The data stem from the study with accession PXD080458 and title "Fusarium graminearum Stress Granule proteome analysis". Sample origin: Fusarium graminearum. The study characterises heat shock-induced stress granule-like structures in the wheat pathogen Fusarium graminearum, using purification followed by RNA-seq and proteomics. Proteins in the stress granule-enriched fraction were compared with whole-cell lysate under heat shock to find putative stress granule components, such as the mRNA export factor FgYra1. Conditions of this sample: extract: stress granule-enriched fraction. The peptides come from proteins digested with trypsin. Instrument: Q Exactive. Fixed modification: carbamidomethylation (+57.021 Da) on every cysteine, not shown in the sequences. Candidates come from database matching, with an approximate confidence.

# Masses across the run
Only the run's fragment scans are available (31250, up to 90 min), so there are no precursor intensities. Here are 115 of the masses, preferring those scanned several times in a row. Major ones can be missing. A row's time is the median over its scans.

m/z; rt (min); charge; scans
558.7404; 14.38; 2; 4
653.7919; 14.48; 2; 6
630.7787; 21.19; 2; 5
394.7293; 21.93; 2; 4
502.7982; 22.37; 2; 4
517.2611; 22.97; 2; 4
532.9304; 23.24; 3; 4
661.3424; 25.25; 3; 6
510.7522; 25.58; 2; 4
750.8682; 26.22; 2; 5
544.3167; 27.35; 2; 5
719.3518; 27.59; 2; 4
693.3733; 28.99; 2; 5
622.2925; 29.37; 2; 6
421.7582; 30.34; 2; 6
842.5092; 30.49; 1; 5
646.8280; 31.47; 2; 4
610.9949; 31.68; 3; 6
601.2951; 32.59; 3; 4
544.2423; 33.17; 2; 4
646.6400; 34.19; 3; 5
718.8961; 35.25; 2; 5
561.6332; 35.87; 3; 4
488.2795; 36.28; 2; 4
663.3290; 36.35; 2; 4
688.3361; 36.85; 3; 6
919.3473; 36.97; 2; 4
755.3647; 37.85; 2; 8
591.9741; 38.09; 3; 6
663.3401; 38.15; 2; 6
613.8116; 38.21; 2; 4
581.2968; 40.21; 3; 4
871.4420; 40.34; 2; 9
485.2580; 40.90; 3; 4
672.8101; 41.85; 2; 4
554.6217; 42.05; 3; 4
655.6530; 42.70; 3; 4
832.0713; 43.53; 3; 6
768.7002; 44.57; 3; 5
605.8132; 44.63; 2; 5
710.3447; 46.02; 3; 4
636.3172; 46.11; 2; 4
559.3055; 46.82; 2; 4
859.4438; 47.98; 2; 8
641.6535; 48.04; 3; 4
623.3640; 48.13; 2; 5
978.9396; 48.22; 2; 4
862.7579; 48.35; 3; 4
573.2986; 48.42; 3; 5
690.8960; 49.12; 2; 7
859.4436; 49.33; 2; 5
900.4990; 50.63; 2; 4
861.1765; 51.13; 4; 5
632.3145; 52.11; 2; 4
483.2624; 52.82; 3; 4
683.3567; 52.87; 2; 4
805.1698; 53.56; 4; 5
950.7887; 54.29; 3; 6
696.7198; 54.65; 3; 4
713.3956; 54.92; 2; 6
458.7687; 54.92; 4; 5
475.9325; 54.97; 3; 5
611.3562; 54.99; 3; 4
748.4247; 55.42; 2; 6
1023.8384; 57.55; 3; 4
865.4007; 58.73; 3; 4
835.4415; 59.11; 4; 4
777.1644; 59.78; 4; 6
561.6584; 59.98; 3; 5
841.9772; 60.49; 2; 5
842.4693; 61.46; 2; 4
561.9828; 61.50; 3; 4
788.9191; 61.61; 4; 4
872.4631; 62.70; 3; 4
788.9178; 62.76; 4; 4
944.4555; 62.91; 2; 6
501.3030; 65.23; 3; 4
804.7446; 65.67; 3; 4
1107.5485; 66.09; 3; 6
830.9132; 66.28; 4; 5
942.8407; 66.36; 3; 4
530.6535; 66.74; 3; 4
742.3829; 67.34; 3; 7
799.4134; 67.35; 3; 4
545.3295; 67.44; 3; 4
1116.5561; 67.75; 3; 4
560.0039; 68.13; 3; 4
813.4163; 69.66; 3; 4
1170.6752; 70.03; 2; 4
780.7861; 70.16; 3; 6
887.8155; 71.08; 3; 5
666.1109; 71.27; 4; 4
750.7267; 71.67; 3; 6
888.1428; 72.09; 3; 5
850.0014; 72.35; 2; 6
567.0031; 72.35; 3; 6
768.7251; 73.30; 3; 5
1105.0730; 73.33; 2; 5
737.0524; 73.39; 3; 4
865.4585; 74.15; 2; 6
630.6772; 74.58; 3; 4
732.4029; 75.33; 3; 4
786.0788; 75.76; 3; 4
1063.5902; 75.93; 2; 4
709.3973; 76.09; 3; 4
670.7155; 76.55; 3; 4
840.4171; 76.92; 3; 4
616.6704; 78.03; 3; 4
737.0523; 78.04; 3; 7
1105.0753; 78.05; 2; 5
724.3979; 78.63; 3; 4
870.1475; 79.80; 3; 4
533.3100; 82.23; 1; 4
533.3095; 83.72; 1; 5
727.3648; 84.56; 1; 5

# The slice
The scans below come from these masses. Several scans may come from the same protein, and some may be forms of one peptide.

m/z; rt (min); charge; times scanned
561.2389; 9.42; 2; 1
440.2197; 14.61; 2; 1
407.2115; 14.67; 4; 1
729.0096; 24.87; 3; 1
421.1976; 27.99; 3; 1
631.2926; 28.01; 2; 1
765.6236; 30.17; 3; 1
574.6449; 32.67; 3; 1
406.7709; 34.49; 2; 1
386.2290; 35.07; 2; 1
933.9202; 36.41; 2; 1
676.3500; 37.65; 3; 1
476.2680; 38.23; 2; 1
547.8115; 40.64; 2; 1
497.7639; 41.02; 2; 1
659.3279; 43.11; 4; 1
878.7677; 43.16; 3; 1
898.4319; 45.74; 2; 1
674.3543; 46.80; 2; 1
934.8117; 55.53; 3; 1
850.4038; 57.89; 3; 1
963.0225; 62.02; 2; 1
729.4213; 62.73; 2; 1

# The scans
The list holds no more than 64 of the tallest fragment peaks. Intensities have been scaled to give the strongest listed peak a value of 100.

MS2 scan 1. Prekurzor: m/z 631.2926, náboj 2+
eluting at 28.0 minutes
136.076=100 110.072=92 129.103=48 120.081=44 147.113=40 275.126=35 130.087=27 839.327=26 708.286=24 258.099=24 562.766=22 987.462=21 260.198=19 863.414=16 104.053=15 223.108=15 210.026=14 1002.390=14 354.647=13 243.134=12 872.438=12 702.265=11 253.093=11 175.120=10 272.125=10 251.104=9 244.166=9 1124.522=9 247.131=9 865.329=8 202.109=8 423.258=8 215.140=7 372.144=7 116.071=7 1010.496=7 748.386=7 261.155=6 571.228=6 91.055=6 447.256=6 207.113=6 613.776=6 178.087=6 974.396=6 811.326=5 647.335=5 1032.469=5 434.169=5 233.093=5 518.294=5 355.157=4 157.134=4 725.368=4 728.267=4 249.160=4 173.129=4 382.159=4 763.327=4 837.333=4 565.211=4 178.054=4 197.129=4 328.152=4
Fragment annotation: y1 +K (147.113) | y2 +L (260.198) | y3 +Y (423.258) | y6 +GNM (725.368) | y7 +F (872.438) | y8 +D (987.462) | y9 +H (1124.522) | y9(2+) (562.766) | b2 +HH (275.126) | b6 (708.286) | b6(2+) (354.647) | b7 +M (839.327) | b8 +Y (1002.390) | y1-H2O (129.103) | y1-NH3 (130.087) | b3-H2O (372.144) | a2 (247.131) | a8 (974.396) | int HD (253.093) | int DFGN (434.169) | immonium M (104.053) | immonium H (110.072) | immonium F (120.081) | immonium Y (136.076)
Putative peptide: HHDFGNMYLK
Estimated confidence: firm, 99%
From: Mitochondrial protein import protein MAS5 (FUG_LOCUS477280, A0A2H3FHU2, Gibberella zeae)
Probable co-eluting peptide: YSFDTEASVNK, 2+, precursor 630.79. Ions: b2 (251.104) | y2 (261.155) | y4 (447.256) | y5 (518.294) | y6 (647.335) | y7 (748.386) | y8 (863.414)

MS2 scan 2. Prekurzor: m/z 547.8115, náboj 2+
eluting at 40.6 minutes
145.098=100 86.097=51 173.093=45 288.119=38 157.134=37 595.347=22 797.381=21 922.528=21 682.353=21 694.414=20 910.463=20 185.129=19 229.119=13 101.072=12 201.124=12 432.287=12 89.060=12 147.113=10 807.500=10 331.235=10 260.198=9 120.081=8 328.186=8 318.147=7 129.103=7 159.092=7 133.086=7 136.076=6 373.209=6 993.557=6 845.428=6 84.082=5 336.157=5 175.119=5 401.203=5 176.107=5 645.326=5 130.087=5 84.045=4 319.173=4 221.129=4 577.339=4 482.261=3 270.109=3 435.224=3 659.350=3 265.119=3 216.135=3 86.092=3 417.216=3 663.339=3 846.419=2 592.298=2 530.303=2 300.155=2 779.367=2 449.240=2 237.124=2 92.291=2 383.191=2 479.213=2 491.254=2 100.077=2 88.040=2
Fragment annotation: y1 +K (147.113) | y2 +L (260.198) | y3 +A (331.235) | y4 +T (432.287) | y5 +Y (595.347) | y6 +V (694.414) | y7 +L (807.500) | y8 +D (922.528) | y9 +A (993.557) | b2 +TA (173.093) | b3 +D (288.119) | b4 +L (401.203) | b6 +VY (663.339) | y1-H2O (129.103) | y1-NH3 (130.087) | y5-H2O (577.339) | b3-H2O (270.109) | b4-H2O (383.191) | b5-H2O (482.261) | b6-H2O (645.326) | a2 (145.098) | a4 (373.209) | int DL-CO (201.124) | int DL (229.119) | int YT-CO (237.124) | int YT (265.119) | int ADL (300.155) | int YTA-H2O (318.147) | int DLV (328.186) | int YTA (336.157) | int VYTA (435.224) | int YTAL (449.240) | int DLVY (491.254) | immonium K-NH3 (84.082) | immonium L/I (86.097) | immonium D (88.040) | immonium Y (136.076)
Putative peptide: TADLVYTALK
Estimated confidence: good, 90%
From: NADP-dependent oxidoreductase domain-containing protein (FUG_LOCUS431680, A0A4U9FES5, Gibberella zeae)
Probable co-eluting peptide: AIIDSYLSGR, 2+, precursor 547.80. Ions: y1 (175.119) | b2 (185.129) | y3 (319.173) | y6 (682.353) | y7 (797.381) | y8 (910.463)

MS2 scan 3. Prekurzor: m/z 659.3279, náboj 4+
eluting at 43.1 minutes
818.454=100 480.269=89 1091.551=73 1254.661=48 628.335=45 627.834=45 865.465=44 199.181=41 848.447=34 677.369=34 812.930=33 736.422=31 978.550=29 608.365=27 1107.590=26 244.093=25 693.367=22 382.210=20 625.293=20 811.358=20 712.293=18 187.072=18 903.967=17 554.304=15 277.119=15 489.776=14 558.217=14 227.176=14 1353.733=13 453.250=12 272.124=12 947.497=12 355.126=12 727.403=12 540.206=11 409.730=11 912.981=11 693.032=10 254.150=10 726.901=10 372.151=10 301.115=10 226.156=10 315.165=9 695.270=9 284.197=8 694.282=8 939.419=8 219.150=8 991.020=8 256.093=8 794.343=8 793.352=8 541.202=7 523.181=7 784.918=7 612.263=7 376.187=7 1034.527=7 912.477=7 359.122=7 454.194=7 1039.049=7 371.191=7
Fragment annotation: y4 (480.269) | y5 +K (608.365) | y6 +Q (736.422) | y7 +E (865.465) | y8 +I (978.550) | y8(2+) (489.776) | y9 +E (1107.590) | y9(2+) (554.304) | y10 +F (1254.661) | y10(2+) (627.834) | y11 +V (1353.733) | y11(2+) (677.369) | y12(2+) +V (726.901) | y14(2+) +GD (812.930) | y15(2+) +A (848.447) | y16(2+) +Q (912.477) | y19(2+) +PGV (1039.049) | y19(3+) (693.032) | b2 +GE (187.072) | b3 +G (244.093) | b4 +D (359.122) | b6 +QA (558.217) | b8 +PG (712.293) | b9 +V (811.358) | b10 +Q (939.419) | y16-NH3(2+) (903.967) | b6-H2O (540.206) | b8-H2O (694.282) | b8-NH3 (695.270) | b9-H2O (793.352) | b9-NH3 (794.343) | int KP (226.156) | int PGV (254.150) | int GDV (272.124) | int FE (277.119) | int GDQ (301.115) | int IEQ (371.191) | int GDQA (372.151) | int VFE (376.187) | int PGVQ (382.210) | y10(2+) iso1 (628.335) | y19(3+) iso1 (693.367) | y12(2+) iso1 (727.403) | y16(2+) iso1 (912.981)
Putative peptide: GEGDQAPGVQAGDVVFEIEQKPHAR
Estimated confidence: firm, 99%
From: Mitochondrial protein import protein MAS5 (FUG_LOCUS477280, A0A2H3FHU2, Gibberella zeae)
Probable co-eluting peptide: LIGSEPSGAFALR, 2+, precursor 659.36. Ions: b2 (227.176) | b3 (284.197) | y8 (818.454) | y9 (947.497) | y10 (1034.527) | y11 (1091.551)

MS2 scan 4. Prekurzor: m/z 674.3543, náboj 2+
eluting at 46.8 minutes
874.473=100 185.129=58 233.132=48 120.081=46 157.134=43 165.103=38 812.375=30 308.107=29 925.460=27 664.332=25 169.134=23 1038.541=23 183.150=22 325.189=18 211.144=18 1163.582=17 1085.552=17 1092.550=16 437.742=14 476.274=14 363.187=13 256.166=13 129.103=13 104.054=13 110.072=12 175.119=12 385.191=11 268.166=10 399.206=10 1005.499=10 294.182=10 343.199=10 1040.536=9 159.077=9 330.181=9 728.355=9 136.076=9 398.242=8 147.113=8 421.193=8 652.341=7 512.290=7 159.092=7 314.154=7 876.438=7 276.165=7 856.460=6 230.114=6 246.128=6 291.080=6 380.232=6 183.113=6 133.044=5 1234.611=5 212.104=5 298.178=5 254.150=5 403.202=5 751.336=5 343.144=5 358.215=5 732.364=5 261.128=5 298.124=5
Fragment annotation: y1 +K (147.113) | y3 +SE (363.187) | y4 +I (476.274) | y6 +GM (664.332) | y8 +PI (874.473) | y8(2+) (437.742) | y9 +M (1005.499) | y10 +S (1092.550) | y11 +A (1163.582) | y12 +A (1234.611) | b2 +LA (185.129) | b3 +A (256.166) | b4 +S (343.199) | y1-H2O (129.103) | y8-H2O (856.460) | b4-H2O (325.189) | a2 (157.134) | int AAS-H2O (212.104) | int AAS (230.114) | int PIG (268.166) | int MPIG (399.206) | int PIGMI (512.290) | immonium M (104.054)
Putative peptide: LAASMPIGMISEK
Estimated confidence: firm, 99%
From: NADP-dependent oxidoreductase domain-containing protein (FUG_LOCUS431680, A0A4U9FES5, Gibberella zeae)
Probable co-eluting peptide: FCLICNYVTR, 2+, precursor 673.32. Ions: y1 (175.119) | y2 (276.165) | b2 (308.107) | b3 (421.193) | y5 (652.341) | y6 (812.375) | y7 (925.460) | y8 (1038.541)

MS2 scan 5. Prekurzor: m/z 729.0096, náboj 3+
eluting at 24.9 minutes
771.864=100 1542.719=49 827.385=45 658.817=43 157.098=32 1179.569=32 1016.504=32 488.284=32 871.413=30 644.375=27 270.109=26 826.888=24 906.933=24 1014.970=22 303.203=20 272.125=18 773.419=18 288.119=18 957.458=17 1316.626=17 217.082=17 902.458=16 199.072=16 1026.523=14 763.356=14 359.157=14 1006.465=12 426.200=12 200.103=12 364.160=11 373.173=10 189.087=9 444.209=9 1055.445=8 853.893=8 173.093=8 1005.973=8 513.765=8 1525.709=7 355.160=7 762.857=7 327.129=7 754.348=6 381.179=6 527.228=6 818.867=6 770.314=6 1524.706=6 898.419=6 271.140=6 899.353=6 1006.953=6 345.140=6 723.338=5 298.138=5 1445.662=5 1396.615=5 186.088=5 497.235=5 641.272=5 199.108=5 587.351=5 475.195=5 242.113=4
Fragment annotation: y3 +GVK (303.203) | y5 +GQ (488.284) | y6 +V (587.351) | y7 +G (644.375) | y8 +E (773.419) | y9 +E (902.458) | y10 +N (1016.504) | y11 +Y (1179.569) | y12 +H (1316.626) | y12(2+) (658.817) | y13 +E (1445.662) | y13(2+) (723.338) | y14 +P (1542.719) | y14(2+) (771.864) | y16(2+) +AQ (871.413) | y17(2+) +A (906.933) | y18(2+) +T (957.458) | y19(2+) +D (1014.970) | b2 +GV (157.098) | b3 +D (272.125) | b4 +T (373.173) | b5 +A (444.209) | b10 (1006.465) | y14-H2O (1524.706) | y14-NH3 (1525.709) | y14-H2O(2+) (762.857) | y14-NH3(2+) (763.356) | y15-H2O(2+) (826.888) | y15-NH3(2+) (827.385) | y17-NH3(2+) (898.419) | y19-H2O(2+) (1005.973) | b4-H2O (355.160) | b5-H2O (426.200) | b6-H2O (497.235) | int TA (173.093) | int GQ (186.088) | int DT-CO (189.087) | int DT-H2O (199.072) | int AQ (200.103) | int DT (217.082) | int DTA-H2O (270.109) | int AAQ (271.140) | int DTA (288.119) | int DTAA (359.157) | int PEH (364.160) | int PEHY (527.228) | int PEHYN (641.272) | int PEHYNE (770.314)
Putative peptide: GVDTAAQPEHYNEEGVGQGVK
Estimated confidence: firm, 99%
From: NADP-dependent oxidoreductase domain-containing protein (FUG_LOCUS431680, A0A4U9FES5, Gibberella zeae)

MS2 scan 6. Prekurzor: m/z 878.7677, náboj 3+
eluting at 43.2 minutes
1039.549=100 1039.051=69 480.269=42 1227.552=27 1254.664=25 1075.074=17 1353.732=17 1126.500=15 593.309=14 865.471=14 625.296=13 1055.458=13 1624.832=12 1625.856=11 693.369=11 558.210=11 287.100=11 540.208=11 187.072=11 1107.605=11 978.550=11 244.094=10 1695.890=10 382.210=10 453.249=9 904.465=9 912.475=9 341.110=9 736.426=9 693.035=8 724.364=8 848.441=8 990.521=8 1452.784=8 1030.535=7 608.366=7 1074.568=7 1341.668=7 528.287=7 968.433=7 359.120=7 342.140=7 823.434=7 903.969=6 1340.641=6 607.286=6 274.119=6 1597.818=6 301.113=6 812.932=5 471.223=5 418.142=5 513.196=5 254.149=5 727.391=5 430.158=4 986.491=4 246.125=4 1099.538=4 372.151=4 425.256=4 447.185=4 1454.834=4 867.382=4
The same neutral mass as scan 3, at another charge and at about the same time. Shared peaks include that scan's y8, y9, y10, y11, y14(2+), y15(2+), y16(2+) and y19(2+).
Fragment annotation: y4 (480.269) | y5 +K (608.366) | y6 +Q (736.426) | y7 +E (865.471) | y8 +I (978.550) | y9 +E (1107.605) | y10 +F (1254.664) | y11 +V (1353.732) | y12 +V (1452.784) | y14 +GD (1624.832) | y14(2+) (812.932) | y15 +A (1695.890) | y15(2+) (848.441) | y16(2+) +Q (912.475) | y18(2+) +GV (990.521) | y19(2+) +P (1039.051) | y20(2+) +A (1074.568) | b2 +GE (187.072) | b3 +G (244.094) | b4 +D (359.120) | b6 +QA (558.210) | y16-NH3(2+) (903.969) | y19-NH3(2+) (1030.535) | b4-H2O (341.110) | b6-H2O (540.208) | int PGV (254.149) | int GDQ (301.113) | int GDQA (372.151) | int PGVQ (382.210) | int EGDQ (430.158) | int PGVQA (453.249) | y16-NH3(2+) iso1 (904.465) | y19(2+) iso1 (1039.549) | y20(2+) iso1 (1075.074)
Putative peptide: GEGDQAPGVQAGDVVFEIEQKPHAR
Estimated confidence: firm, 99%
From: Mitochondrial protein import protein MAS5 (FUG_LOCUS477280, A0A2H3FHU2, Gibberella zeae)

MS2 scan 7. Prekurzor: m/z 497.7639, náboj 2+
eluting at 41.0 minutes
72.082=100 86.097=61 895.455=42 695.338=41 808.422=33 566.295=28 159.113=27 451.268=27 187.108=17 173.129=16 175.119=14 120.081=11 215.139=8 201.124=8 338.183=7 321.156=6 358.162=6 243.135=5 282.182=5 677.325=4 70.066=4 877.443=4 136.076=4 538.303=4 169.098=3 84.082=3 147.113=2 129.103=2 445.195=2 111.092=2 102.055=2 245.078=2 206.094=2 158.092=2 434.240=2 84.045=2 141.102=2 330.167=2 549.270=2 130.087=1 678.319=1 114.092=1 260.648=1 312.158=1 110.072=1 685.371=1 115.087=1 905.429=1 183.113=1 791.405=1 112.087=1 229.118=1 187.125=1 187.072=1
Fragment annotation: y1 +R (175.119) | y2 +Y (338.183) | y3 +I (451.268) | y4 +D (566.295) | y5 +E (695.338) | y6 +L (808.422) | y7 +S (895.455) | b2 +VS (187.108) | y1-NH3 (158.092) | y2-NH3 (321.156) | y3-NH3 (434.240) | y4-NH3 (549.270) | y5-H2O (677.325) | y7-H2O (877.443) | b2-H2O (169.098) | b3-H2O (282.182) | a2 (159.113) | int SL-CO (173.129) | int SL-H2O (183.113) | int SL (201.124) | int LE-CO (215.139) | int DI (229.118) | int LE (243.135) | int ED (245.078) | int SLE-H2O (312.158) | int SLE (330.167) | int LED (358.162) | int SLED (445.195) | immonium V (72.082) | immonium E-H2O (84.045) | immonium L/I (86.097) | immonium E (102.055) | immonium R-NH3 (112.087) | immonium Y (136.076)
Putative peptide: VSLEDIYR
Estimated confidence: firm, 99%
From: Mitochondrial protein import protein MAS5 (FUG_LOCUS477280, A0A2H3FHU2, Gibberella zeae)

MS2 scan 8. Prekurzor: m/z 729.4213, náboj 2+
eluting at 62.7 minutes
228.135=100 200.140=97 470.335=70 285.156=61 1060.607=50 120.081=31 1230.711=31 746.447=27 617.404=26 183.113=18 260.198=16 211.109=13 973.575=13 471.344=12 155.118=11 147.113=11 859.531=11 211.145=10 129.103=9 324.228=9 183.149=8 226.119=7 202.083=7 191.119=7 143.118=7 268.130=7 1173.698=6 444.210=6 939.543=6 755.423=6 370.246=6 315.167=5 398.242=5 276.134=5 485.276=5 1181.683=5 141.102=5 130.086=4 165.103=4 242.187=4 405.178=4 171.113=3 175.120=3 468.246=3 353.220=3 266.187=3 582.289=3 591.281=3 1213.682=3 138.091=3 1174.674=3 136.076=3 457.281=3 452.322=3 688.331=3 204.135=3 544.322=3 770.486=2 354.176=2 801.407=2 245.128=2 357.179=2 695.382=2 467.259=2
Fragment annotation: y1 +K (147.113) | y2 +L (260.198) | y4 +PI (470.335) | y5 +F (617.404) | y6 +E (746.447) | y7 +I (859.531) | y8 +N (973.575) | y9 +S (1060.607) | y10 +I (1173.698) | y11 +G (1230.711) | b2 +NL (228.135) | b3 +G (285.156) | b4 +I (398.242) | b5 +S (485.276) | y1-H2O (129.103) | y1-NH3 (130.086) | y2-H2O (242.187) | y4-H2O (452.322) | y11-NH3 (1213.682) | b2-NH3 (211.109) | b3-NH3 (268.130) | b5-H2O (467.259) | b5-NH3 (468.246) | b6-NH3 (582.289) | a2 (200.140) | a4 (370.246) | a5 (457.281) | int LG-CO (143.118) | int LG (171.113) | int PI-CO (183.149) | int SN (202.083) | int PI (211.145) | int FP (245.128) | int ISN (315.167) | int PIL (324.228) | int NIE (357.179) | int SNIE (444.210) | immonium F (120.081)
Putative peptide: NLGISNIEFPILK
Estimated confidence: firm, 99%
From: NADP-dependent oxidoreductase domain-containing protein (FUG_LOCUS431680, A0A4U9FES5, Gibberella zeae)

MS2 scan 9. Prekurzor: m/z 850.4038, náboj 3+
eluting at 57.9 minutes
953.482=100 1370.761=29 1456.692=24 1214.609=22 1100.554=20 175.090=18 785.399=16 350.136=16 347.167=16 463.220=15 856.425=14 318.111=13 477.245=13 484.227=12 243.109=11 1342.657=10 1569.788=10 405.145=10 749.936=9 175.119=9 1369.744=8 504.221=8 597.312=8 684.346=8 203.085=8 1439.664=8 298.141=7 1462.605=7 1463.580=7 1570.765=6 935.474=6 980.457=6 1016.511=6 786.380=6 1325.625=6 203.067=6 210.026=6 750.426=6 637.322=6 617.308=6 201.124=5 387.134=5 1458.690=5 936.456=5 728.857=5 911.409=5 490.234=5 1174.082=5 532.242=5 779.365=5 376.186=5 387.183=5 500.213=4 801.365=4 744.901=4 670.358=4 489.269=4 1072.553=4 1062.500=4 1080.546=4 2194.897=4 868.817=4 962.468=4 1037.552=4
Fragment annotation: y1 +R (175.119) | y3 +GD (347.167) | y4 +H (484.227) | y5 +I (597.312) | y6 +S (684.346) | y7 +T (785.399) | y8 +A (856.425) | y9 +P (953.482) | y9(2+) (477.245) | y10 +F (1100.554) | y11 +N (1214.609) | y12 +Q (1342.657) | y13 +N (1456.692) | y13(2+) (728.857) | y14 +I (1569.788) | y18(2+) (1016.511) | y21(2+) +DSL (1174.082) | b2 +MA (203.085) | b3 +D (318.111) | b4 +S (405.145) | b9 (980.457) | y9-H2O (935.474) | y9-NH3 (936.456) | y12-NH3 (1325.625) | y13-NH3 (1439.664) | b4-H2O (387.134) | b5-H2O (500.213) | a2 (175.090) | int SL (201.124) | int DS (203.067) | int NQ (243.109) | int SDF (350.136) | int DFL (376.186) | int LSDF (463.220) | int DFLI (489.269) | int NQNF (504.221)
Putative peptide: MADSLSDFLINQNFPATSIHGDR
Estimated confidence: firm, 99%
From: ATP-dependent RNA helicase DED1 (DED1, Q4I7K4, Gibberella zeae)

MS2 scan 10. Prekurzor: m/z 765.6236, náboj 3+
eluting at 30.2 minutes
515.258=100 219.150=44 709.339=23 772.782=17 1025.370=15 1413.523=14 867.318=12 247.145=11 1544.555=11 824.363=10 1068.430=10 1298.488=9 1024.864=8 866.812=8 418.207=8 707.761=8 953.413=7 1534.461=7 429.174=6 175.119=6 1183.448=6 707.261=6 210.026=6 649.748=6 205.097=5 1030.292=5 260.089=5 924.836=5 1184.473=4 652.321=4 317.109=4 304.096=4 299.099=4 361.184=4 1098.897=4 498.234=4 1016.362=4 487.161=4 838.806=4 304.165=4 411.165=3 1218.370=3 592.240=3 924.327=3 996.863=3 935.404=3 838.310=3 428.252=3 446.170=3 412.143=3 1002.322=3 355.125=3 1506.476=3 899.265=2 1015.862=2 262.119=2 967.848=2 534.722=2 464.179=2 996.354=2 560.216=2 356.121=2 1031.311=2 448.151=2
Fragment annotation: y1 +R (175.119) | y4 +GGE (418.207) | y5 +P (515.258) | y6 +H (652.321) | y7 +G (709.339) | y8 +D (824.363) | y9 +E (953.413) | y10 +D (1068.430) | y10(2+) (534.722) | y11 +D (1183.448) | y11(2+) (592.240) | y12 +D (1298.488) | y12(2+) (649.748) | y13 +D (1413.523) | y13(2+) (707.261) | y14 +M (1544.555) | y14(2+) (772.782) | y15(2+) +M (838.310) | y16(2+) +G (866.812) | y17(2+) +D (924.327) | y20(2+) +GGS (1024.864) | b2 +VF (247.145) | b3 +G (304.165) | b4 +G (361.184) | b19(2+) (967.848) | b20(2+) +G (996.354) | y5-NH3 (498.234) | y9-H2O (935.404) | y20-H2O(2+) (1015.862) | y20-NH3(2+) (1016.362) | a2 (219.150) | int FG (205.097) | int GSD (260.089) | int FGG (262.119) | int DGM (304.096) | int GGSD (317.109) | y13(2+) iso1 (707.761) | y15(2+) iso1 (838.806) | y16(2+) iso1 (867.318) | y17(2+) iso1 (924.836) | b20(2+) iso1 (996.863) | y20(2+) iso1 (1025.370)
Putative peptide: VFGGSDGMMDDDDEDGHPGGER
Estimated confidence: firm, 99%
From: Mitochondrial protein import protein MAS5 (FUG_LOCUS477280, A0A2H3FHU2, Gibberella zeae)

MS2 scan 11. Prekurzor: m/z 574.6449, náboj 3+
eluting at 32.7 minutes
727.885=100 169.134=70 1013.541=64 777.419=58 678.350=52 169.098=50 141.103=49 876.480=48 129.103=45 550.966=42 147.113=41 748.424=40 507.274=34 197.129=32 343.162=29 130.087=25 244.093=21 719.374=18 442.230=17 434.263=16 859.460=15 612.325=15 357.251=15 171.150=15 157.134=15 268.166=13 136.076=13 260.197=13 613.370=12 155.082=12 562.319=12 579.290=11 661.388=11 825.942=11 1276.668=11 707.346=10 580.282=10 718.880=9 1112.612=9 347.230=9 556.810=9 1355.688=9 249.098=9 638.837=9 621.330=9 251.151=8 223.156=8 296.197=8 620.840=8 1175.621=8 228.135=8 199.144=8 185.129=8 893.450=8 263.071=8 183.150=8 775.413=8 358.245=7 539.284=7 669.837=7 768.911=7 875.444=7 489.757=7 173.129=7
Fragment annotation: y1 +K (147.113) | y2 +L (260.197) | y3 +S (347.230) | y4 +S (434.263) | y5 +Q (562.319) | y6 +V (661.388) | y7 +S (748.424) | y8 +Q (876.480) | y9 +H (1013.541) | y9(2+) (507.274) | y10 +V (1112.612) | y10(2+) (556.810) | y11(2+) +Q (620.840) | y12 +D (1355.688) | y12(2+) (678.350) | y13(2+) +V (727.885) | y14(2+) +V (777.419) | y15(2+) +P (825.942) | y15(3+) (550.966) | b2 +AP (169.098) | b3 +V (268.166) | y1-H2O (129.103) | y1-NH3 (130.087) | y8-NH3 (859.460) | y11-NH3(2+) (612.325) | y12-NH3(2+) (669.837) | y13-H2O(2+) (718.880) | y13-NH3(2+) (719.374) | y14-NH3(2+) (768.911) | a2 (141.103) | int PV-CO (169.134) | int VV-CO (171.150) | int PV (197.129) | int VV (199.144) | int QV (228.135) | int DQ (244.093) | int PVV (296.197) | int VDQ (343.162) | int VVDQ (442.230) | int PVVDQ (539.284)
Putative peptide: APVVDQVHQSVQSSLK
Estimated confidence: firm, 99%
From: NADP-dependent oxidoreductase domain-containing protein (FUG_LOCUS431680, A0A4U9FES5, Gibberella zeae)

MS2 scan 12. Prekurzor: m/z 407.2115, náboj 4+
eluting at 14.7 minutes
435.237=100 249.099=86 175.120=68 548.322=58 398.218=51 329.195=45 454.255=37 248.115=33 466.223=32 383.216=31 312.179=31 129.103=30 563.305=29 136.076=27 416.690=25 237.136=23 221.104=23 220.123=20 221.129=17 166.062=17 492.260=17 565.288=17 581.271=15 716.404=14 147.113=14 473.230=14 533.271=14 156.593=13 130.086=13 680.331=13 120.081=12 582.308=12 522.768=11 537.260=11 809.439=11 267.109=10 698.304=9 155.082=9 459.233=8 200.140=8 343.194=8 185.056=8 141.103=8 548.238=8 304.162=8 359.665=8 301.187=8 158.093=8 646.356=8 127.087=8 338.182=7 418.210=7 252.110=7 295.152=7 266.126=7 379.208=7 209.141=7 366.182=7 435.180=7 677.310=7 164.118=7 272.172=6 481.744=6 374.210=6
Fragment annotation: y1 +R (175.120) | y2 +H (312.179) | y2(2+) (156.593) | y3 +A (383.216) | y4 +A (454.255) | y5 +Q (582.308) | y7 +NL (809.439) | b2 +VH (237.136) | b3 +E (366.182) | b6 +SNL (680.331) | b8(2+) +HN (466.223) | b9(2+) +L (522.768) | y1-NH3 (158.093) | y2-NH3 (295.152) | y5-NH3 (565.288) | a2 (209.141) | a3 (338.182)
Putative peptide: VHESNLHNLQAAHR
Estimated confidence: firm, 99%
From: BZIP domain-containing protein (FUG_LOCUS103859, A0A4U9EUP5, Gibberella zeae)

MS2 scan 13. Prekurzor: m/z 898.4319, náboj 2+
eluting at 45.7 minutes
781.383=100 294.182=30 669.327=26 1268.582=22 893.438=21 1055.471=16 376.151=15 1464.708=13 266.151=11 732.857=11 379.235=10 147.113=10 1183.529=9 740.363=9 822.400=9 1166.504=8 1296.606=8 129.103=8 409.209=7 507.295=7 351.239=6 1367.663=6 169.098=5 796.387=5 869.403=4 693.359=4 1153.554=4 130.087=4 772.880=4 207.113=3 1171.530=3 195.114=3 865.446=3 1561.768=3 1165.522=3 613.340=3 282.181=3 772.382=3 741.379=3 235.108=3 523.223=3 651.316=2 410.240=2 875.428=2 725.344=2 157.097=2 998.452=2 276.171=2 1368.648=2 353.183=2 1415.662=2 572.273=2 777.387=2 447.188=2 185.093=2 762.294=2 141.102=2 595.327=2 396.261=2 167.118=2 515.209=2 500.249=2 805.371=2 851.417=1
Fragment annotation: y1 +K (147.113) | y2 +F (294.182) | y3 +D (409.209) | y4 +Y (572.273) | y5 +P (669.327) | y6 +A (740.363) | y7 +E (869.403) | y8 +E (998.452) | y9 +G (1055.471) | y10 +Q (1183.529) | y11 +I (1296.606) | y12 +A (1367.663) | y13 +P (1464.708) | y13(2+) (732.857) | y14 +P (1561.768) | y14(2+) (781.383) | b2 +FS (235.108) | b5 +PPA (500.249) | b6 +I (613.340) | y1-H2O (129.103) | y1-NH3 (130.087) | y2-H2O (276.171) | y5-H2O (651.316) | y10-H2O (1165.522) | y10-NH3 (1166.504) | y14-H2O(2+) (772.382) | b6-H2O (595.327) | a2 (207.113) | int PA-CO (141.102) | int SP-CO (157.097) | int PP-CO (167.118) | int PA (169.098) | int SP (185.093) | int PP (195.114) | int PPA (266.151) | int PAI (282.181) | int SPPA (353.183) | int PYD (376.151) | int PPAI (379.235) | int PAIQ (410.240) | int APYD (447.188) | int PPAIQ (507.295) | int PYDF (523.223) | y14-H2O(2+) iso1 (772.880)
Putative peptide: FSPPAIQGEEAPYDFK
Estimated confidence: firm, 99%
From: NADP-dependent oxidoreductase domain-containing protein (FUG_LOCUS431680, A0A4U9FES5, Gibberella zeae)

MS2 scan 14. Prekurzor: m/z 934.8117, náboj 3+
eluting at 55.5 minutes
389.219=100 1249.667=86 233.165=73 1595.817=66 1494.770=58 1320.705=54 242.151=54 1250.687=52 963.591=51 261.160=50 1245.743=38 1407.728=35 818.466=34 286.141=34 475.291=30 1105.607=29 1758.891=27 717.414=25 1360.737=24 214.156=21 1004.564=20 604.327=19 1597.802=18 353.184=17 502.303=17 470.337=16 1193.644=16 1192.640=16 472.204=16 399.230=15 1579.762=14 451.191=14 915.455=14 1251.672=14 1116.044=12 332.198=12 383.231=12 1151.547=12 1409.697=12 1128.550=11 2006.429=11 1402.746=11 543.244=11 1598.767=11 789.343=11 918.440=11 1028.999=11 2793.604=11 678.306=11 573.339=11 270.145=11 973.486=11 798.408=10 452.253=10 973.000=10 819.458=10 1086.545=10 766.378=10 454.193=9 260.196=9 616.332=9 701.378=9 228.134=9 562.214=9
Fragment annotation: no assignments
Putative peptide: not identified

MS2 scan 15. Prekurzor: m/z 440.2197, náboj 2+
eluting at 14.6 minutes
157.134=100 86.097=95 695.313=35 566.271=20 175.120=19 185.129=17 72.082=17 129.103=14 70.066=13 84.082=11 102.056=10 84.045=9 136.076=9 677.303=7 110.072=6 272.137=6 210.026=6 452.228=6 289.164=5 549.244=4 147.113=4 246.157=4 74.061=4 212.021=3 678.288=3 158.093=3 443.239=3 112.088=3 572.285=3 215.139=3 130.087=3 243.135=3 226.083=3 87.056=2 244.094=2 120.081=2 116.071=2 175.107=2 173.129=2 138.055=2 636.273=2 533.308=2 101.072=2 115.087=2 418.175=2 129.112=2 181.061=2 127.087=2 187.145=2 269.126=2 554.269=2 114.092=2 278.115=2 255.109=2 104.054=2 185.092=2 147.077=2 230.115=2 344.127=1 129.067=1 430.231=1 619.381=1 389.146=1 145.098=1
Fragment annotation: y1 +R (175.120) | y2 +N (289.164) | y3 +Y (452.228) | y4 +N (566.271) | y5 +E (695.313) | b2 +AI (185.129) | y1-NH3 (158.093) | y2-NH3 (272.137) | y4-NH3 (549.244) | y5-H2O (677.303) | y5-NH3 (678.288) | a2 (157.134) | int IE-CO (215.139) | int EN-H2O (226.083) | int IE (243.135) | int EN (244.094) | int NY (278.115) | immonium E-H2O (84.045) | immonium L/I (86.097) | immonium N (87.056) | immonium E (102.056) | immonium R-NH3 (112.088) | immonium Y (136.076)
Putative peptide: AIENYNR
Estimated confidence: firm, 99%
From: STI1 domain-containing protein (FUG_LOCUS258149, A0A2H3HCY7, Gibberella zeae)

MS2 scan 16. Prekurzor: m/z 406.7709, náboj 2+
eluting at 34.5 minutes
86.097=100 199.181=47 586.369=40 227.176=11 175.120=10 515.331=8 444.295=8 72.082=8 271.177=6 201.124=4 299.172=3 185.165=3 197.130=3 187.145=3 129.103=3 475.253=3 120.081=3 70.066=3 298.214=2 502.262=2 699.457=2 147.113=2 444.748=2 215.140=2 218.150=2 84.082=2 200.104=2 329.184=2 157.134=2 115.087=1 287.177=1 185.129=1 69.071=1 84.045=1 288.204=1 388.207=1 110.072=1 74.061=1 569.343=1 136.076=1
Fragment annotation: y1 +R (175.120) | y2 +I (288.204) | y4 +GV (444.295) | y5 +A (515.331) | y6 +A (586.369) | y7 +I (699.457) | b2 +LI (227.176) | b3 +A (298.214) | y2-NH3 (271.177) | y6-NH3 (569.343) | a2 (199.181) | int IA-CO (157.134) | int IA (185.129) | int AAG (200.104) | int AAGV (299.172) | immonium V (72.082) | immonium L/I (86.097)
Putative peptide: LIAAGVIR
Estimated confidence: firm, 99%
From: STI1 domain-containing protein (FUG_LOCUS258149, A0A2H3HCY7, Gibberella zeae)

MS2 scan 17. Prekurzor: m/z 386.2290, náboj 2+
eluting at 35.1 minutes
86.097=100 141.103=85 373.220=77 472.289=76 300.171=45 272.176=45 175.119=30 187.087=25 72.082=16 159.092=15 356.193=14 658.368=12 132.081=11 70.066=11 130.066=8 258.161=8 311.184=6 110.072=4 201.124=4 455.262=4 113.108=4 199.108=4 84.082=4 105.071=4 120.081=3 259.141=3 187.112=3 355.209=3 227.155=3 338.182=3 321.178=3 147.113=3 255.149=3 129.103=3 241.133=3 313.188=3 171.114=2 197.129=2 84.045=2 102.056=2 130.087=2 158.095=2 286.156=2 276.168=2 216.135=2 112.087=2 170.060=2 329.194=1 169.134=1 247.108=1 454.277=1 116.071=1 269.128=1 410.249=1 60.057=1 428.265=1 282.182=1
Fragment annotation: no assignments
Putative peptide: unknown

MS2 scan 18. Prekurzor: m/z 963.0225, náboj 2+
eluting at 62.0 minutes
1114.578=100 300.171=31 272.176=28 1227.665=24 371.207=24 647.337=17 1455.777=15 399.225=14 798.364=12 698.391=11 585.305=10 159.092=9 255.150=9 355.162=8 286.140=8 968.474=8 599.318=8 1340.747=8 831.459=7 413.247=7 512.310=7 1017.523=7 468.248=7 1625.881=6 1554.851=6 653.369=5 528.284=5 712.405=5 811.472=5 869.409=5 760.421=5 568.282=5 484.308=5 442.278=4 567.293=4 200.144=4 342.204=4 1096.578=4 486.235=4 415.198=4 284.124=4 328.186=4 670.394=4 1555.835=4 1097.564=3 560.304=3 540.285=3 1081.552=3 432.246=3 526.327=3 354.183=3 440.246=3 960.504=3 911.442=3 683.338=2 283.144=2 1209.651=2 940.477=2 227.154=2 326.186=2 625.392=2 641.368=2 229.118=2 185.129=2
Fragment annotation: y4 (432.246) | y5 +Q (560.304) | y6 +S (647.337) | y7 +I (760.421) | y8 +A (831.459) | y9 +E (960.504) | y10 +G (1017.523) | y11 +P (1114.578) | y12 +L (1227.665) | y13 +I (1340.747) | y14 +D (1455.777) | y15 +V (1554.851) | y16 +A (1625.881) | b2 +WL (300.171) | b3 +A (371.207) | b5 +VD (585.305) | b6 +I (698.391) | b7 +L (811.472) | y12-H2O (1209.651) | b5-H2O (567.293) | a2 (272.176) | a6 (670.394) | int LA (185.129) | int DI (229.118) | int PGE (284.124) | int AVD (286.140) | int VDI (328.186) | int DIL (342.204) | int PGEA (355.162) | int LAVD (399.225) | int PGEAI (468.248) | immonium W (159.092)
Putative peptide: WLAVDILPGEAISQDAVK
Estimated confidence: firm, 99%
From: Mitochondrial protein import protein MAS5 (FUG_LOCUS477280, A0A2H3FHU2, Gibberella zeae)

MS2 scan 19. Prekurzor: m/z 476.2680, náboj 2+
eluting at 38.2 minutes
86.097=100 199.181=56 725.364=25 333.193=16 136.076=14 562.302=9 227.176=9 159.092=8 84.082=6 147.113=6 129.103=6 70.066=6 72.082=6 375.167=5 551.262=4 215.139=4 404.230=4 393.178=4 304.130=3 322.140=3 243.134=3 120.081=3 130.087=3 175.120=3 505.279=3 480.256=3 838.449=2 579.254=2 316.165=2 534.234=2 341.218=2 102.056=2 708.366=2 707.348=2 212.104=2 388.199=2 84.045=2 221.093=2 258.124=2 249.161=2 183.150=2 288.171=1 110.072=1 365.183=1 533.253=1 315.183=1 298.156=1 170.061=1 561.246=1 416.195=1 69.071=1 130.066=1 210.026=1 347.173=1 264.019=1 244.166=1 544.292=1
Fragment annotation: y1 +K (147.113) | y2 +W (333.193) | y3 +A (404.230) | y4 +T (505.279) | y5 +G (562.302) | y6 +Y (725.364) | y7 +I (838.449) | b2 +LI (227.176) | y1-H2O (129.103) | y1-NH3 (130.087) | y2-H2O (315.183) | y2-NH3 (316.165) | y5-H2O (544.292) | y6-H2O (707.348) | a2 (199.181) | int YG (221.093) | int AW (258.124) | int YGT-H2O (304.130) | int YGT (322.140) | int YGTA (393.178) | int GTAW (416.195) | immonium K-NH3 (84.082) | immonium L/I (86.097) | immonium Y (136.076) | immonium W (159.092)
Putative peptide: LIYGTAWK
Estimated confidence: firm, 99%
From: NADP-dependent oxidoreductase domain-containing protein (FUG_LOCUS431680, A0A4U9FES5, Gibberella zeae)

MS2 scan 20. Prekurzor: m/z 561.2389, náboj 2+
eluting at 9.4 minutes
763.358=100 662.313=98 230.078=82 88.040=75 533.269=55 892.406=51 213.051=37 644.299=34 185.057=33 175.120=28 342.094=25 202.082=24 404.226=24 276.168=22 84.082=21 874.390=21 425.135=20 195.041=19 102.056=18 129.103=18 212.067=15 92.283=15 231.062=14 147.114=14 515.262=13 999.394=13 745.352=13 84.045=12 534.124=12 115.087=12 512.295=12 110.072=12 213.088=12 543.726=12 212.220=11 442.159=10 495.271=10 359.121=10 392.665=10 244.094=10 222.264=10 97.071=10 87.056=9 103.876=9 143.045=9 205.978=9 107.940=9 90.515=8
Fragment annotation: y1 +R (175.120) | y2 +T (276.168) | y3 +Q (404.226) | y4 +E (533.269) | y5 +E (662.313) | y6 +T (763.358) | y7 +E (892.406) | b2 +DN (230.078) | b3 +E (359.121) | y4-H2O (515.262) | y5-H2O (644.299) | y6-H2O (745.352) | y7-H2O (874.390) | b2-H2O (212.067) | b2-NH3 (213.051) | b3-NH3 (342.094) | b4-H2O (442.159) | a1 (88.040) | a2 (202.082) | int NE (244.094) | immonium E-H2O (84.045) | immonium N (87.056) | immonium E (102.056)
Putative peptide: DNETEEQTR
Estimated confidence: firm, 99%
From: STI1 domain-containing protein (FUG_LOCUS258149, A0A2H3HCY7, Gibberella zeae)

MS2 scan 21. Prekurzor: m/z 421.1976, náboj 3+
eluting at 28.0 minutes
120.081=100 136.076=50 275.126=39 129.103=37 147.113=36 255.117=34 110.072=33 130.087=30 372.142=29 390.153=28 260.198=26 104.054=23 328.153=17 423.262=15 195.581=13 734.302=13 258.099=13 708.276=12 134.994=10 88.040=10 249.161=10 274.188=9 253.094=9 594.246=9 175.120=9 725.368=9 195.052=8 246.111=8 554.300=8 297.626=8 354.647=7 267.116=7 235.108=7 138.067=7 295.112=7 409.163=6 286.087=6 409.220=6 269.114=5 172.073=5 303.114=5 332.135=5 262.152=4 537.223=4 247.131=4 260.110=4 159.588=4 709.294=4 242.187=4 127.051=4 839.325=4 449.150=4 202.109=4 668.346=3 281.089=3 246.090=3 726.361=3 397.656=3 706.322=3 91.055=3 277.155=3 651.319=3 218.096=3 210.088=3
The same neutral mass as scan 1, in a different charge state and at about the same time. Shared peaks include scan 1's b2, b6(2+), b7, y1, y2, y3 and y6.
Fragment annotation: y1 +K (147.113) | y2 +L (260.198) | y3 +Y (423.262) | y4 +M (554.300) | y5 +N (668.346) | y6 +G (725.368) | b2 +HH (275.126) | b2(2+) (138.067) | b3 +D (390.153) | b3(2+) (195.581) | b4 +F (537.223) | b4(2+) (269.114) | b5 +G (594.246) | b5(2+) (297.626) | b6(2+) +N (354.647) | b7 +M (839.325) | y1-H2O (129.103) | y1-NH3 (130.087) | y2-H2O (242.187) | y5-NH3 (651.319) | b3-H2O (372.142) | b4-H2O(2+) (260.110) | a2 (247.131) | int GN (172.073) | int NM-CO (218.096) | int NM (246.090) | int YL-CO (249.161) | int HD (253.094) | int MY-CO (267.116) | int YL (277.155) | int MY (295.112) | int GNM (303.114) | immonium D (88.040) | immonium M (104.054) | immonium H (110.072) | immonium F (120.081) | immonium Y (136.076)
Putative peptide: HHDFGNMYLK
Estimated confidence: firm, 99%
From: Mitochondrial protein import protein MAS5 (FUG_LOCUS477280, A0A2H3FHU2, Gibberella zeae)

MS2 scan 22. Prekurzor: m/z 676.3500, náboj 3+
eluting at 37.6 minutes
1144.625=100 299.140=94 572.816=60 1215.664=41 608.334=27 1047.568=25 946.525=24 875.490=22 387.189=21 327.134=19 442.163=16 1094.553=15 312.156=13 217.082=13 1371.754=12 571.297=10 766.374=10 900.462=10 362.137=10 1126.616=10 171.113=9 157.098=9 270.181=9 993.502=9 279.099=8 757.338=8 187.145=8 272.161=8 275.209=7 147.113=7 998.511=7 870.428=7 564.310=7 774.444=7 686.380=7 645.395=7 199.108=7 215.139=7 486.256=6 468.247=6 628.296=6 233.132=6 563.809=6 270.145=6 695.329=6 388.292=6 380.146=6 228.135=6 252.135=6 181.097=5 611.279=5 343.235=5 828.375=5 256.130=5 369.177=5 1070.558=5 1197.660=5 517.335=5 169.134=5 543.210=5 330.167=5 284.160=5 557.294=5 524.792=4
Fragment annotation: y1 +K (147.113) | y2 +K (275.209) | y3 +L (388.292) | y4 +E (517.335) | y5 +Q (645.395) | y6 +E (774.444) | y7 +T (875.490) | y8 +A (946.525) | y9 +T (1047.568) | y10 +P (1144.625) | y10(2+) (572.816) | y11 +A (1215.664) | y11(2+) (608.334) | y13 +GV (1371.754) | y13(2+) (686.380) | b2 +YY (327.134) | b3 +D (442.163) | b4 +T (543.210) | y10-H2O (1126.616) | y10-H2O(2+) (563.809) | y11-H2O (1197.660) | a2 (299.140) | int GV (157.098) | int LG (171.113) | int PT-H2O (181.097) | int TL-CO (187.145) | int PT (199.108) | int TL (215.139) | int DT (217.082) | int GVA (228.135) | int APT-H2O (252.135) | int APT (270.145) | int LGV (270.181) | int TLG (272.161) | int YD (279.099) | int DTL-H2O (312.156) | int DTL (330.167) | int YDT-H2O (362.137) | int YDT (380.146) | int DTLG (387.189) | int PTATEQ (628.296) | y10-H2O(2+) iso1 (564.310)
Putative peptide: YYDTLGVAPTATEQELKK
Estimated confidence: firm, 99%
From: Mitochondrial protein import protein MAS5 (FUG_LOCUS477280, A0A2H3FHU2, Gibberella zeae)

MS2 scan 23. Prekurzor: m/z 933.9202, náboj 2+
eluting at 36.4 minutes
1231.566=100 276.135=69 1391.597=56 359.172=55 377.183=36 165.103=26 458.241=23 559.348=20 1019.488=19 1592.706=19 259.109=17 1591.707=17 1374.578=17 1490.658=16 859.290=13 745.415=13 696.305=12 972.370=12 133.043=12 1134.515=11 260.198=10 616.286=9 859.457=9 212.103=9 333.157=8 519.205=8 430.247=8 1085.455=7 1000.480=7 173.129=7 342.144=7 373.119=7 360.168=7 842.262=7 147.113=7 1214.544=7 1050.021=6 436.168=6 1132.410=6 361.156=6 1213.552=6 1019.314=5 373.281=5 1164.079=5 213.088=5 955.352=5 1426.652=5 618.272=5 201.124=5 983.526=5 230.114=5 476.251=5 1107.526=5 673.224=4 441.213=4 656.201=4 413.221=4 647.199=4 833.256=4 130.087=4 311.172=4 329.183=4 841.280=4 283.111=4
Fragment annotation: y1 +K (147.113) | y2 +I (260.198) | y3 +I (373.281) | y5 +GE (559.348) | y7 +GE (745.415) | y8 +N (859.457) | y9 +C (1019.488) | y10 +D (1134.515) | y11 +P (1231.566) | y11(2+) (616.286) | y12 +C (1391.597) | y12(2+) (696.305) | y13 +V (1490.658) | y14 +T (1591.707) | b2 +FQ (276.135) | b3 +T (377.183) | b4 +V (476.251) | y1-NH3 (130.087) | y11-H2O (1213.552) | y11-NH3 (1214.544) | y12-NH3 (1374.578) | b2-NH3 (259.109) | b3-H2O (359.172) | b4-H2O (458.241) | b5-H2O (618.272) | int TV-CO (173.129) | int TV (201.124) | int QT-H2O (212.103) | int PD (213.088) | int QT (230.114) | int QTV-H2O (311.172) | int QTV (329.183) | int TVC (361.156) | int CPD (373.119) | int PDCNGE (673.224) | immonium C(cam) (133.043) | y14 iso1 (1592.706)
Putative peptide: FQTVCPDCNGEGEIIK
Estimated confidence: firm, 99%
From: Mitochondrial protein import protein MAS5 (FUG_LOCUS477280, A0A2H3FHU2, Gibberella zeae)

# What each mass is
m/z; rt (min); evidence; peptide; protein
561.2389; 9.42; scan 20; DNETEEQTR; STI1 domain-containing protein (A0A2H3HCY7)
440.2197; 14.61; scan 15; AIENYNR; STI1 domain-containing protein (A0A2H3HCY7)
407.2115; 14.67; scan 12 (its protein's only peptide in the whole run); VHESNLHNLQAAHR; BZIP domain-containing protein (A0A4U9EUP5) (rests on one peptide)
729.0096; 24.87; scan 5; GVDTAAQPEHYNEEGVGQGVK; NADP-dependent oxidoreductase domain-containing protein (A0A4U9FES5)
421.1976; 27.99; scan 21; HHDFGNMYLK; Mitochondrial protein import protein MAS5 (A0A2H3FHU2)
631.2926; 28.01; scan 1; HHDFGNMYLK; Mitochondrial protein import protein MAS5 (A0A2H3FHU2)
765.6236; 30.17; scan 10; VFGGSDGMMDDDDEDGHPGGER; Mitochondrial protein import protein MAS5 (A0A2H3FHU2)
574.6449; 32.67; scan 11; APVVDQVHQSVQSSLK; NADP-dependent oxidoreductase domain-containing protein (A0A4U9FES5)
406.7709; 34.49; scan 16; LIAAGVIR; STI1 domain-containing protein (A0A2H3HCY7)
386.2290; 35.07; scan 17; no label; -
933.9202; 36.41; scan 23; FQTVCPDCNGEGEIIK; Mitochondrial protein import protein MAS5 (A0A2H3FHU2)
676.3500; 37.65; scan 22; YYDTLGVAPTATEQELKK; Mitochondrial protein import protein MAS5 (A0A2H3FHU2)
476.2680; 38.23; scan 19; LIYGTAWK; NADP-dependent oxidoreductase domain-containing protein (A0A4U9FES5)
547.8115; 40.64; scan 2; TADLVYTALK; NADP-dependent oxidoreductase domain-containing protein (A0A4U9FES5)
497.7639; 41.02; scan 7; VSLEDIYR; Mitochondrial protein import protein MAS5 (A0A2H3FHU2)
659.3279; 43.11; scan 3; GEGDQAPGVQAGDVVFEIEQKPHAR; Mitochondrial protein import protein MAS5 (A0A2H3FHU2)
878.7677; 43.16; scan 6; GEGDQAPGVQAGDVVFEIEQKPHAR; Mitochondrial protein import protein MAS5 (A0A2H3FHU2)
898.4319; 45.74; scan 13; FSPPAIQGEEAPYDFK; NADP-dependent oxidoreductase domain-containing protein (A0A4U9FES5)
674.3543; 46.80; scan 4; LAASMPIGMISEK; NADP-dependent oxidoreductase domain-containing protein (A0A4U9FES5)
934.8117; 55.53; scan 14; no label; -
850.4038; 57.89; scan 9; MADSLSDFLINQNFPATSIHGDR; DED1
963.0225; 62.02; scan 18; WLAVDILPGEAISQDAVK; Mitochondrial protein import protein MAS5 (A0A2H3FHU2)
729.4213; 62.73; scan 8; NLGISNIEFPILK; NADP-dependent oxidoreductase domain-containing protein (A0A4U9FES5)

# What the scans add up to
- Scans 1, 3, 6, 7, 10, 18, 21, 22 and 23: 7 peptides of Mitochondrial protein import protein MAS5 (FUG_LOCUS477280, A0A2H3FHU2, Gibberella zeae). These scans cover residues 7-24, 127-134, 186-201, 239-263, 297-314, 326-335 and 390-411 of its 417 residues.
- Scans 2, 4, 5, 8, 11, 13 and 19: 7 peptides of NADP-dependent oxidoreductase domain-containing protein (FUG_LOCUS431680, A0A4U9FES5, Gibberella zeae). These scans cover residues 21-28, 32-41, 46-66, 85-116, 159-171 and 221-233 of its 302 residues.
- Scans 15, 16 and 20: 3 peptides of STI1 domain-containing protein (FUG_LOCUS258149, A0A2H3HCY7, Gibberella zeae). These scans cover residues 346-352, 513-521 and 569-576 of its 579 residues.